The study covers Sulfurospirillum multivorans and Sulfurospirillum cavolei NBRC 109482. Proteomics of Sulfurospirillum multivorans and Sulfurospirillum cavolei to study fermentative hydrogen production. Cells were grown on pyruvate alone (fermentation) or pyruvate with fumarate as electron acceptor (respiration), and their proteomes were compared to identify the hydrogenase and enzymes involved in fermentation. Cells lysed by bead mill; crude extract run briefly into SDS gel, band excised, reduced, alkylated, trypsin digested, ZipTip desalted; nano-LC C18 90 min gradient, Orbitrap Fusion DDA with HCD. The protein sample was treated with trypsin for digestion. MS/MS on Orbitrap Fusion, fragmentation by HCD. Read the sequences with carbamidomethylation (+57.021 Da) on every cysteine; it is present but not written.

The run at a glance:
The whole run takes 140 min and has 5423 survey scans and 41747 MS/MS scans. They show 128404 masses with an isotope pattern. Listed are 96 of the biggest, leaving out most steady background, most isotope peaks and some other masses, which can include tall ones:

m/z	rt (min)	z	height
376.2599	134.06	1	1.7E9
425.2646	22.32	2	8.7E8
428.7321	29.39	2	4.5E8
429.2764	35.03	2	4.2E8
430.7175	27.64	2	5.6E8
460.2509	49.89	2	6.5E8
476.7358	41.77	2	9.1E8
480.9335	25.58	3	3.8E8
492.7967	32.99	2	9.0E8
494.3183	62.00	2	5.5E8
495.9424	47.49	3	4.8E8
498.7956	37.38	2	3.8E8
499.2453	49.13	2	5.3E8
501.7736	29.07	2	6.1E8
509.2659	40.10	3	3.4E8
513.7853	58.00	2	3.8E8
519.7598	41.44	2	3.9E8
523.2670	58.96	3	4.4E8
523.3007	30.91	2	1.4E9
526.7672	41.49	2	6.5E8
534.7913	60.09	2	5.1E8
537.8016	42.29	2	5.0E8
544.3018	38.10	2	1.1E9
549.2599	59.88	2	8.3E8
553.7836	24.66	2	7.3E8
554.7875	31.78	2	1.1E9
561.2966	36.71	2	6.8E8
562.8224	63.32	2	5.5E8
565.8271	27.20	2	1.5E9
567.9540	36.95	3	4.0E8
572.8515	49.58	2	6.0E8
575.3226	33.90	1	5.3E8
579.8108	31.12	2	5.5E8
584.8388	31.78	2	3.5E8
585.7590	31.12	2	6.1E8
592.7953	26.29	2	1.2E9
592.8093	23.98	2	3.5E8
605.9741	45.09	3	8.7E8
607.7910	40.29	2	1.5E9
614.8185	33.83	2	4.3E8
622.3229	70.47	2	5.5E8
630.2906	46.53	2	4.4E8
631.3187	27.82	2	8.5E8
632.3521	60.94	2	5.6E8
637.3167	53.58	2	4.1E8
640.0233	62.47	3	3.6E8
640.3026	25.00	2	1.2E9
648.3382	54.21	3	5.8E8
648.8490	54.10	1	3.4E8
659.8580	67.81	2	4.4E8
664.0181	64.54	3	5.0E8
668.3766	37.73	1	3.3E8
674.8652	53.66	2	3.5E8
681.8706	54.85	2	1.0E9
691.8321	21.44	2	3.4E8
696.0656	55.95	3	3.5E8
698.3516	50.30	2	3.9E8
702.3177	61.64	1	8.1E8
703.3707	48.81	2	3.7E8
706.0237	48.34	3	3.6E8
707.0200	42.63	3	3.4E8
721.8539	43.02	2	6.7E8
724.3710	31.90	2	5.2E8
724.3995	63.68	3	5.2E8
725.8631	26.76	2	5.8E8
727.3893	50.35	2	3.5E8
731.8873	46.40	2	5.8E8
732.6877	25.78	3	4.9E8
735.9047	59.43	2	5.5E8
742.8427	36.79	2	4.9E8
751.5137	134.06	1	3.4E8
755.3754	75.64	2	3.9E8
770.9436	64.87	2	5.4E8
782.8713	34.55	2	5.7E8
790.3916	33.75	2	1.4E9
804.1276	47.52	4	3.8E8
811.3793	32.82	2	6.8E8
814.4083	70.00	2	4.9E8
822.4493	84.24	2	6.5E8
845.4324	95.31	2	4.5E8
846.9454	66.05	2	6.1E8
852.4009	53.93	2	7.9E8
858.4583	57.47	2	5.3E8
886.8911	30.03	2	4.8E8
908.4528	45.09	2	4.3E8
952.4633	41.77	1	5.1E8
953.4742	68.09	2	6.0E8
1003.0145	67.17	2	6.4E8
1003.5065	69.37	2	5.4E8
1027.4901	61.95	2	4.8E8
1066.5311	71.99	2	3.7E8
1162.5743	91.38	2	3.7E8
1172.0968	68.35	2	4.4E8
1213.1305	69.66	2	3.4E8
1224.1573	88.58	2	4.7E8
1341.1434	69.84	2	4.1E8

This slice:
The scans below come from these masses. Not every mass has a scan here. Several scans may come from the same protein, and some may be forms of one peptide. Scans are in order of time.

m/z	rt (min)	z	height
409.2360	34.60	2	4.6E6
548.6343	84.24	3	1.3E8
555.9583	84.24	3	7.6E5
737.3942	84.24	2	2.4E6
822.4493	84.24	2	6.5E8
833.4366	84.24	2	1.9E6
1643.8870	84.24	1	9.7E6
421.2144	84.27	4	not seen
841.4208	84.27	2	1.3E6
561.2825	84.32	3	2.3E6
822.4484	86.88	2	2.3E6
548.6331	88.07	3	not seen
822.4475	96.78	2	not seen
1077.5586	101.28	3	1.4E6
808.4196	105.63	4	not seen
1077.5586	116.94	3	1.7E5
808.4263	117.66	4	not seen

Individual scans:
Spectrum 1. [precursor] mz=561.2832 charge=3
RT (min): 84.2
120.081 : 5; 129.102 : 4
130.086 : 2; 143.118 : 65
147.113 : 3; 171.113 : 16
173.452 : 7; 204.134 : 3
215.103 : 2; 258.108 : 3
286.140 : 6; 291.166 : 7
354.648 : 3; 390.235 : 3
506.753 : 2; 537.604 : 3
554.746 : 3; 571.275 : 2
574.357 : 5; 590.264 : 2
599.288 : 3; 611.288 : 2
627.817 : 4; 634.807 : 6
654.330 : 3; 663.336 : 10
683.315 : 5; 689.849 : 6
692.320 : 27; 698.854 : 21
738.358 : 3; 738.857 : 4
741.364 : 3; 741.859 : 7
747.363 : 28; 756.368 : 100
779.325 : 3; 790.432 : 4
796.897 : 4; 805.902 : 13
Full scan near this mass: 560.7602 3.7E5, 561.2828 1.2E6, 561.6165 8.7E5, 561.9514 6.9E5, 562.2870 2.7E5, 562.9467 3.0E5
Proposed sequence: AVDAALEAISEALVSGK with a calcium ion in place of two protons (+37.947 Da) (unlocalised), strong, 90%
Ions assigned: 129.102 is y1-H2O, 130.086 is y1-NH3, 143.118 is a2, 147.113 is y1, 171.113 is b2, 204.134 is y2, 215.103 is internal VD, 258.108 is internal DAA, 286.140 is b3, 291.166 is y3, 390.235 is y4, 537.604 is y16³⁺, 571.275 is y11²⁺, 574.357 is y6, 627.817 is y12²⁺, 654.330 is y13-H2O²⁺, 663.336 is y13²⁺, 689.849 is y14-H2O²⁺, 698.854 is y14²⁺, 747.363 is y15-H2O²⁺, 756.368 is y15²⁺, 779.325 is b8, 790.432 is y8, 796.897 is y16-H2O²⁺, 805.902 is y16²⁺

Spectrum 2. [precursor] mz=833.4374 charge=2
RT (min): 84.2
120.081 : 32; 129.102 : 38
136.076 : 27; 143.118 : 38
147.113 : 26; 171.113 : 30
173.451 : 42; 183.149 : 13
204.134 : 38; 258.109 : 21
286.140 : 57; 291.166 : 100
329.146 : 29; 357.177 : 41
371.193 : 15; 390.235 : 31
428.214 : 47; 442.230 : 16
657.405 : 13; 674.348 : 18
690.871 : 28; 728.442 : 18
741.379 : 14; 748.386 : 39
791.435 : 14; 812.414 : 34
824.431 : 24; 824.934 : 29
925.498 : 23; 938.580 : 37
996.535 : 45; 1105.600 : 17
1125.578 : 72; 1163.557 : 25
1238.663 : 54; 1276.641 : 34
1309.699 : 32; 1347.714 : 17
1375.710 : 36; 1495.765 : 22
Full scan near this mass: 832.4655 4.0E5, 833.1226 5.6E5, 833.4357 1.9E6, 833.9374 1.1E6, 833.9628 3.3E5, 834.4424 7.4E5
Against scan 1, this peptide measures about 15.97 Da lighter. The peaks in common include scan 1's b2, b3, y1, y2, y3 and y4. Shifted by that mass, divided by the ion's charge: that scan's y14²⁺ to 690.871, y15²⁺ to 748.386.
Proposed sequence: AVDAALEAISEALVSGK plus a sodium ion in place of a proton (+21.982 Da), site not determined, strong, 90%
Ions assigned: 129.102 is y1-H2O, 143.118 is a2, 147.113 is y1, 171.113 is b2, 204.134 is y2, 258.109 is internal DAA, 286.140 is b3, 291.166 is y3, 357.177 is b4, 371.193 is internal DAAL, 390.235 is y4, 428.214 is b5, 690.871 is y14²⁺, 741.379 is b8, 748.386 is y15²⁺, 812.414 is y8, 824.431 is p-H2O²⁺, 824.934 is p-H2O²⁺ 13C, 925.498 is y9, 996.535 is y10, 1125.578 is y11, 1163.557 is b12, 1238.663 is y12, 1276.641 is b13, 1309.699 is y13, 1347.714 is a14, 1375.710 is b14, 1495.765 is y15

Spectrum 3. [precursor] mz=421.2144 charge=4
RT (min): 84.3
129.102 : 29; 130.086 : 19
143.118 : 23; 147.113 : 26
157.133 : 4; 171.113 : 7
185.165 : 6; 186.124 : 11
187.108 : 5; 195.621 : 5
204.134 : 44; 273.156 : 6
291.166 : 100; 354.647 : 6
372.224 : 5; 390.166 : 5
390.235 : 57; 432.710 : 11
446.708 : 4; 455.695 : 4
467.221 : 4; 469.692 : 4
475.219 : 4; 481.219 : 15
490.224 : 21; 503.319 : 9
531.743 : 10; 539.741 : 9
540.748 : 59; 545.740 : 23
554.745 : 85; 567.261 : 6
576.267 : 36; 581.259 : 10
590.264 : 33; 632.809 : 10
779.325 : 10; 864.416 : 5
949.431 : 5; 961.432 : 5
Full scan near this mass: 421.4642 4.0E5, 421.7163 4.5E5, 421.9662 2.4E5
Proposed sequence: AVDAALEAISEALVSGK + a calcium ion in place of two protons (+37.947 Da) (site open), weak, 40%
Ions assigned: 129.102 is y1-H2O, 130.086 is y1-NH3, 143.118 is a2, 147.113 is y1, 171.113 is b2, 186.124 is y2-H2O, 187.108 is y2-NH3, 195.621 is y4²⁺, 204.134 is y2, 273.156 is y3-H2O, 291.166 is y3, 372.224 is y4-H2O, 390.235 is y4, 503.319 is y5, 779.325 is b8, 961.432 is b10-H2O

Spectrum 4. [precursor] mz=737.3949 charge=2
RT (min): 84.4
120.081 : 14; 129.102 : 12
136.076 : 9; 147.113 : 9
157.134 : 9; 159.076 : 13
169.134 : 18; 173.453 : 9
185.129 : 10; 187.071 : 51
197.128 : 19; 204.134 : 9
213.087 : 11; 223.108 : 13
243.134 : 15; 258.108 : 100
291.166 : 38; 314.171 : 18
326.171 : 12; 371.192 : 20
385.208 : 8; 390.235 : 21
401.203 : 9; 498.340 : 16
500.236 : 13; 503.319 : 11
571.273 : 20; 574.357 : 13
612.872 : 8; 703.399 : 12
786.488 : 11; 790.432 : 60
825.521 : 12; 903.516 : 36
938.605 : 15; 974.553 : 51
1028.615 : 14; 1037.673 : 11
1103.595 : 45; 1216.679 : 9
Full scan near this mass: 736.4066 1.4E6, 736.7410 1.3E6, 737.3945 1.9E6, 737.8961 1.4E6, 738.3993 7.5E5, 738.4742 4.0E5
Relative to scan 2, the neutral mass is about 192.09 Da lighter. The two peak together, so the shorter may have broken off the longer in the ion source. The peaks in common include that scan's y1, y2, y3 and y4.
Proposed sequence: DAALEAISEALVSGK, very strong, 99%
Ions assigned: 129.102 is y1-H2O, 147.113 is y1, 157.134 is internal AL-CO, 159.076 is a2, 185.129 is internal AL, 187.071 is b2, 204.134 is y2, 243.134 is internal LE, 258.108 is b3, 291.166 is y3, 314.171 is internal ALE, 371.192 is b4, 385.208 is internal AALE, 390.235 is y4, 401.203 is internal EAIS, 500.236 is b5, 503.319 is y5, 571.273 is b6, 574.357 is y6, 703.399 is y7, 790.432 is y8, 903.516 is y9, 974.553 is y10, 1103.595 is y11, 1216.679 is y12

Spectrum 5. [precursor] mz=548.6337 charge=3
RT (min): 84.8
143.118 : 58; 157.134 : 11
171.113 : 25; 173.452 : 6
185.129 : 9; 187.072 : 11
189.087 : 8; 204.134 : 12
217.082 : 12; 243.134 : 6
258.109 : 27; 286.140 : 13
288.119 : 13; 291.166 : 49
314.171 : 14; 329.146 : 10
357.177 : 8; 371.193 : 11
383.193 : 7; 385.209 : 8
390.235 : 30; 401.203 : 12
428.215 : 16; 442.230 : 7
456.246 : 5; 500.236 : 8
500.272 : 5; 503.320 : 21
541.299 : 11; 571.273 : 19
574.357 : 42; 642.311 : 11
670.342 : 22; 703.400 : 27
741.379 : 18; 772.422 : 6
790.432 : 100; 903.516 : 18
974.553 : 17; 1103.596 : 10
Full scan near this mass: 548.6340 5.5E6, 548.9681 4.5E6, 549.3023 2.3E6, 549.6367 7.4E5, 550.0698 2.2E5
Relative to scan 2, the neutral mass is about 21.98 Da lighter. Shared peaks include that scan's b2, b3, b4, b5, b8, y2, y3 and y4. Shifted by that mass: that scan's y8 to 790.432, y9 to 903.516, y10 to 974.553, y11 to 1103.596.
Proposed sequence: AVDAALEAISEALVSGK, very strong, 99%
Ions assigned: 143.118 is a2, 157.134 is internal AL-CO, 171.113 is b2, 185.129 is internal AL, 187.072 is internal DA, 189.087 is internal SE-CO, 204.134 is y2, 217.082 is internal SE, 243.134 is internal LE, 258.109 is internal DAA, 286.140 is b3, 288.119 is internal SEA, 291.166 is y3, 314.171 is internal ALE, 357.177 is b4, 371.193 is internal DAAL, 385.209 is internal AALE, 390.235 is y4, 401.203 is internal EAIS, 428.215 is b5, 503.320 is y5, 541.299 is b6, 574.357 is y6, 670.342 is b7, 703.400 is y7, 741.379 is b8, 772.422 is y8-H2O, 790.432 is y8, 903.516 is y9, 974.553 is y10, 1103.596 is y11

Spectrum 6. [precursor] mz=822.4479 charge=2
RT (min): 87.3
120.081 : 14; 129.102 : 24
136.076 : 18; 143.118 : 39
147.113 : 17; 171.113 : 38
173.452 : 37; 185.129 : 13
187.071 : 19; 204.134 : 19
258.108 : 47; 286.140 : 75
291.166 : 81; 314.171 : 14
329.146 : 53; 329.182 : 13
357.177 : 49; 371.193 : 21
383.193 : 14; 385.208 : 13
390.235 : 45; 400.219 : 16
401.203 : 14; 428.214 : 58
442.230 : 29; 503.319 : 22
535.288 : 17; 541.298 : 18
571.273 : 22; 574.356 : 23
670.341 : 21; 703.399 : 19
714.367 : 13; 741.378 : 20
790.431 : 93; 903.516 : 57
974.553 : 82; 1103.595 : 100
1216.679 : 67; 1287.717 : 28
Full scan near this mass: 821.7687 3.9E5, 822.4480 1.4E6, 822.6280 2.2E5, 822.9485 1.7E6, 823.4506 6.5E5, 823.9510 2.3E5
Same neutral mass as scan 5, at another charge, but 2 min later. Shared peaks include scan 5's y4, y5, y6, y7, y8, y9, y10 and y11.
Proposed sequence: AVDAALEAISEALVSGK, very strong, 99%
Ions assigned: 129.102 is y1-H2O, 143.118 is a2, 147.113 is y1, 171.113 is b2, 185.129 is internal AL, 187.071 is internal DA, 204.134 is y2, 258.108 is internal DAA, 286.140 is b3, 291.166 is y3, 314.171 is internal ALE, 329.182 is a4, 357.177 is b4, 371.193 is internal DAAL, 385.208 is internal AALE, 390.235 is y4, 400.219 is a5, 401.203 is internal EAIS, 428.214 is b5, 503.319 is y5, 541.298 is b6, 574.356 is y6, 670.341 is b7, 703.399 is y7, 741.378 is b8, 790.431 is y8, 903.516 is y9, 974.553 is y10, 1103.595 is y11, 1216.679 is y12, 1287.717 is y13

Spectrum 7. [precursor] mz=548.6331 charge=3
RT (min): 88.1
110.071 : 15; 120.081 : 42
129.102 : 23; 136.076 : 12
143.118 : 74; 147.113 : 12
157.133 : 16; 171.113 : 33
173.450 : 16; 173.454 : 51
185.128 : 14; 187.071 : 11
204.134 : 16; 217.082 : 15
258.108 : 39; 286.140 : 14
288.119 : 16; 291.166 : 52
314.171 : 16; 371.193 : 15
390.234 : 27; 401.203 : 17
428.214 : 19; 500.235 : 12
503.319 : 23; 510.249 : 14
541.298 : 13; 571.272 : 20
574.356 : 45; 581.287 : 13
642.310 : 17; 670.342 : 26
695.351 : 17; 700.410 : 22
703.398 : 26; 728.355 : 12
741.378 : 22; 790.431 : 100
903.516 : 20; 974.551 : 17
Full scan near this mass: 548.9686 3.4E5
The same precursor as scan 5, but 3 min later. The peaks in common include scan 5's y3, y4, y5, y6, y7, y8, y9 and y10.
Proposed sequence: AVDAALEAISEALVSGK, very strong, 99%
Ions assigned: 129.102 is y1-H2O, 143.118 is a2, 147.113 is y1, 157.133 is internal AL-CO, 171.113 is b2, 185.128 is internal AL, 187.071 is internal DA, 204.134 is y2, 217.082 is internal SE, 258.108 is internal DAA, 286.140 is b3, 288.119 is internal SEA, 291.166 is y3, 314.171 is internal ALE, 371.193 is internal DAAL, 390.234 is y4, 401.203 is internal EAIS, 428.214 is b5, 503.319 is y5, 541.298 is b6, 574.356 is y6, 670.342 is b7, 703.398 is y7, 741.378 is b8, 790.431 is y8, 903.516 is y9, 974.551 is y10

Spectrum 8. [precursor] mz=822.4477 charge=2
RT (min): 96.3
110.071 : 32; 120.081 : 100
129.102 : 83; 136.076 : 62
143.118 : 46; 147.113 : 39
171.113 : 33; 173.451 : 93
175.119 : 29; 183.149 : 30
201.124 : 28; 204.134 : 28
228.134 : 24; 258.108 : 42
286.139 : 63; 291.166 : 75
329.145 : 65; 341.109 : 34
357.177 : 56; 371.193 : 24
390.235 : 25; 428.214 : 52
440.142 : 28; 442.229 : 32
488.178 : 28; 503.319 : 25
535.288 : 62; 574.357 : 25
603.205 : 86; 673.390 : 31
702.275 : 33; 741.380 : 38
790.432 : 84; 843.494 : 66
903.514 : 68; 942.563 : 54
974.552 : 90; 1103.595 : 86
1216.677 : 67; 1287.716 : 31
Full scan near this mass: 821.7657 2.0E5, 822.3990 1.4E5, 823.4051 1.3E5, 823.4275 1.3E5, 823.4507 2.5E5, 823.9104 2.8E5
The same precursor as scan 6, but 9 min later. The peaks in common include scan 6's y5, y6, y8, y9, y10, y11, y12 and y13.
Proposed sequence: AVDAALEAISEALVSGK, very strong, 99%
Ions assigned: 129.102 is y1-H2O, 143.118 is a2, 147.113 is y1, 171.113 is b2, 201.124 is internal IS, 204.134 is y2, 258.108 is internal DAA, 286.139 is b3, 291.166 is y3, 357.177 is b4, 371.193 is internal DAAL, 390.235 is y4, 428.214 is b5, 503.319 is y5, 574.357 is y6, 741.380 is b8, 790.432 is y8, 903.514 is y9, 974.552 is y10, 1103.595 is y11, 1216.677 is y12, 1287.716 is y13

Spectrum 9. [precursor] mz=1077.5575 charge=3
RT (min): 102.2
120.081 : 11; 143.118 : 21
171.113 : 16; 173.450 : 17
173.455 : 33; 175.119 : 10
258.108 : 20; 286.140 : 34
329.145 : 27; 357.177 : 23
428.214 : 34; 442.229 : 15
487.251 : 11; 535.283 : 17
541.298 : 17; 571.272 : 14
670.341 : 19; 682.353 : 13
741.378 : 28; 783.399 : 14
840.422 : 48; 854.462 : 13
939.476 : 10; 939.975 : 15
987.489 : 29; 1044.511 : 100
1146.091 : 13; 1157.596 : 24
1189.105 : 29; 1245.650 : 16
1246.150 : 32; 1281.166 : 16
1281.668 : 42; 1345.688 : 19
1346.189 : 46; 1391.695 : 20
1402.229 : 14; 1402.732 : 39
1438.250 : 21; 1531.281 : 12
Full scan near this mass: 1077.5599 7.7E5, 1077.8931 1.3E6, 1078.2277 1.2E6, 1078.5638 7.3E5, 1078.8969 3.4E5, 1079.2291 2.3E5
Against scan 6, the neutral mass is about 1586.77 Da heavier. Shared peaks include that scan's b2, b3, b4, b5, b6, b7 and b8.
Proposed sequence: AVDAALEAISEALVSGKDVSFIGFGTFSTATR, very strong, 99%
Ions assigned: 120.081 is imm F, 143.118 is a2, 171.113 is b2, 175.119 is y1, 258.108 is internal DAA, 286.140 is b3, 357.177 is b4, 428.214 is b5, 535.283 is y5, 541.298 is b6, 670.341 is b7, 682.353 is y6, 741.378 is b8, 783.399 is y7, 840.422 is y8, 854.462 is b9, 939.476 is y18²⁺, 939.975 is y18²⁺ 13C, 987.489 is y9, 1044.511 is y10, 1157.596 is y11, 1189.105 is y23²⁺, 1245.650 is y24²⁺, 1246.150 is y24²⁺ 13C, 1281.166 is y25²⁺, 1281.668 is y25²⁺ 13C, 1345.688 is y26²⁺, 1346.189 is y26²⁺ 13C, 1391.695 is y13, 1402.229 is y27²⁺, 1402.732 is y27²⁺ 13C

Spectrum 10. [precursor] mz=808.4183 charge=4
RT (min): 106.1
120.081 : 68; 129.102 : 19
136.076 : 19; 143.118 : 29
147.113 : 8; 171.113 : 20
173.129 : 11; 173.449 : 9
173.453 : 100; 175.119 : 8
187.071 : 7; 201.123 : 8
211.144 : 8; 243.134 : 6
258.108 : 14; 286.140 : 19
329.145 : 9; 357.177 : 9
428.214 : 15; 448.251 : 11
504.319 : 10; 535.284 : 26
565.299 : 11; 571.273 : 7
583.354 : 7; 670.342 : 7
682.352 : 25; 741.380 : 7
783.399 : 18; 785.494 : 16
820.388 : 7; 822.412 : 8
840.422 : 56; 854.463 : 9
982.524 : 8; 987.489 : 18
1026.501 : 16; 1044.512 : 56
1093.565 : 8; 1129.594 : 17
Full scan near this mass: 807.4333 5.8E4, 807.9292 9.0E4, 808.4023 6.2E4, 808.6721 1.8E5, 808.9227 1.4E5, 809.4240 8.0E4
The same neutral mass as scan 9, in a different charge state, but 4 min later. Recurring here: scan 9's b9, y1, y5, y6, y7, y8, y9 and y10.
Proposed sequence: AVDAALEAISEALVSGKDVSFIGFGTFSTATR, strong, 90%
Ions assigned: 120.081 is imm F, 143.118 is a2, 171.113 is b2, 173.129 is internal IS-CO, 175.119 is y1, 187.071 is internal DA, 201.123 is internal IS, 243.134 is internal LE, 258.108 is internal DAA, 286.140 is b3, 357.177 is b4, 428.214 is b5, 448.251 is y4, 535.284 is y5, 670.342 is b7, 682.352 is y6, 741.380 is b8, 783.399 is y7, 822.412 is y8-H2O, 840.422 is y8, 854.463 is b9, 987.489 is y9, 1026.501 is y10-H2O, 1044.512 is y10

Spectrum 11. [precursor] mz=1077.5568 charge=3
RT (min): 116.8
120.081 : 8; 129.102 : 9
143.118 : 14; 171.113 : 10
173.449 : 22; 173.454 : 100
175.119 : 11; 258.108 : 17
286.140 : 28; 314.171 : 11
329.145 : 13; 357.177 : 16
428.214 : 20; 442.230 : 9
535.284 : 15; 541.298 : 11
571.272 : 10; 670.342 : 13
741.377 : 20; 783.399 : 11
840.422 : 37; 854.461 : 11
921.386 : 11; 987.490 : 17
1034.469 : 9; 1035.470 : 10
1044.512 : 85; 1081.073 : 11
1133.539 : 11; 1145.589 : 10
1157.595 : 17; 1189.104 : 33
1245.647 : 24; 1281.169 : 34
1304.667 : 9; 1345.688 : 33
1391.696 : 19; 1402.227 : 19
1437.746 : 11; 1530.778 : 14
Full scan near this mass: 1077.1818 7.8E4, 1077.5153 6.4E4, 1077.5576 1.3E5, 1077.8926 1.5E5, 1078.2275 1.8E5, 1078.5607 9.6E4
The same precursor as scan 9, but 15 min later. Recurring here: scan 9's y10, y11, y13, y23²⁺, y24²⁺, y25²⁺, y26²⁺ and y27²⁺.
Proposed sequence: AVDAALEAISEALVSGKDVSFIGFGTFSTATR, very strong, 99%
Ions assigned: 120.081 is imm F, 143.118 is a2, 171.113 is b2, 175.119 is y1, 258.108 is internal DAA, 286.140 is b3, 314.171 is internal ALE, 357.177 is b4, 428.214 is b5, 535.284 is y5, 541.298 is b6, 670.342 is b7, 741.377 is b8, 783.399 is y7, 840.422 is y8, 854.461 is b9, 987.490 is y9, 1044.512 is y10, 1081.073 is y21²⁺, 1145.589 is y22²⁺, 1157.595 is y11, 1189.104 is y23²⁺, 1245.647 is y24²⁺, 1281.169 is y25²⁺, 1304.667 is y12, 1345.688 is y26²⁺, 1391.696 is y13, 1402.227 is y27²⁺, 1437.746 is y28²⁺, 1530.778 is y30²⁺

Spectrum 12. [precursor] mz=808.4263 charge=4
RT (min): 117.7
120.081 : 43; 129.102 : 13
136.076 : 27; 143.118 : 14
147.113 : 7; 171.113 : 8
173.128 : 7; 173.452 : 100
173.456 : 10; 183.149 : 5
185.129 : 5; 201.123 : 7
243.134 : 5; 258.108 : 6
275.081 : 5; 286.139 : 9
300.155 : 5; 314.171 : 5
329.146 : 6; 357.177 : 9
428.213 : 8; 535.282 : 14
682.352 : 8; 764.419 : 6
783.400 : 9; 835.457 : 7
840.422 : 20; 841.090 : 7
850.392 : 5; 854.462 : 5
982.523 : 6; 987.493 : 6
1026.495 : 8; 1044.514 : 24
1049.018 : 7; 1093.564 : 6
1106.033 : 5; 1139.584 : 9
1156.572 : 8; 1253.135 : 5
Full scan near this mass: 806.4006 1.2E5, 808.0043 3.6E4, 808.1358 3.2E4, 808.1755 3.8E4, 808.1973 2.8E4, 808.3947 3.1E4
The same neutral mass as scan 9, in a different charge state, but 15 min later. Recurring here: scan 9's b5, b9, y5, y6, y7, y8, y9 and y10.
Proposed sequence: AVDAALEAISEALVSGKDVSFIGFGTFSTATR, strong, 90%
Ions assigned: 120.081 is imm F, 143.118 is a2, 171.113 is b2, 173.128 is internal IS-CO, 185.129 is internal AL, 201.123 is internal IS, 243.134 is internal LE, 258.108 is internal DAA, 286.139 is b3, 314.171 is internal ALE, 357.177 is b4, 428.213 is b5, 535.282 is y5, 682.352 is y6, 783.400 is y7, 840.422 is y8, 854.462 is b9, 982.523 is y29³⁺, 987.493 is y9, 1026.495 is y10-H2O, 1044.514 is y10, 1139.584 is y11-H2O

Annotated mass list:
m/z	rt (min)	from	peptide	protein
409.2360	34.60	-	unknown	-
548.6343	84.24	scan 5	AVDAALEAISEALVSGK	hup
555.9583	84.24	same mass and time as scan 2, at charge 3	AVDAALEAISEALVSGK plus a sodium ion in place of a proton (+21.982 Da), site not determined	hup
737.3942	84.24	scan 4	DAALEAISEALVSGK	hup
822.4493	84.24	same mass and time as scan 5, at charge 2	AVDAALEAISEALVSGK	hup
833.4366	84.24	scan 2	AVDAALEAISEALVSGK plus a sodium ion in place of a proton (+21.982 Da), site not determined	hup
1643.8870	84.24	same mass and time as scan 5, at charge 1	AVDAALEAISEALVSGK	hup
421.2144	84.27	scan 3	AVDAALEAISEALVSGK and a calcium ion in place of two protons (+37.947 Da), position not fixed by the fragments (only a guess)	hup, if the peptide is right
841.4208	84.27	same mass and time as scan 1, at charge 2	AVDAALEAISEALVSGK with a calcium ion in place of two protons (+37.947 Da); the site is not settled	hup
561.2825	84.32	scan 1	AVDAALEAISEALVSGK, carrying a calcium ion in place of two protons (+37.947 Da) at an undetermined site	hup
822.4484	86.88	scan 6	AVDAALEAISEALVSGK	hup
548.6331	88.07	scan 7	AVDAALEAISEALVSGK	hup
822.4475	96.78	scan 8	AVDAALEAISEALVSGK	hup
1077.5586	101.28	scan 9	AVDAALEAISEALVSGKDVSFIGFGTFSTATR	hup
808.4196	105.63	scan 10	AVDAALEAISEALVSGKDVSFIGFGTFSTATR	hup
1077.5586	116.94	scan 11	AVDAALEAISEALVSGKDVSFIGFGTFSTATR	hup
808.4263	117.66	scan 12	AVDAALEAISEALVSGKDVSFIGFGTFSTATR	hup

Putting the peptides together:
- Scans 1, 2, 4, 5, 6, 7, 8, 9, 10, 11 and 12: 3 peptides of DNA-binding protein HU-beta (hup, A0AA86ALK1). These scans cover residues 24-55 of its 92 residues. Scan 3 may belong here too.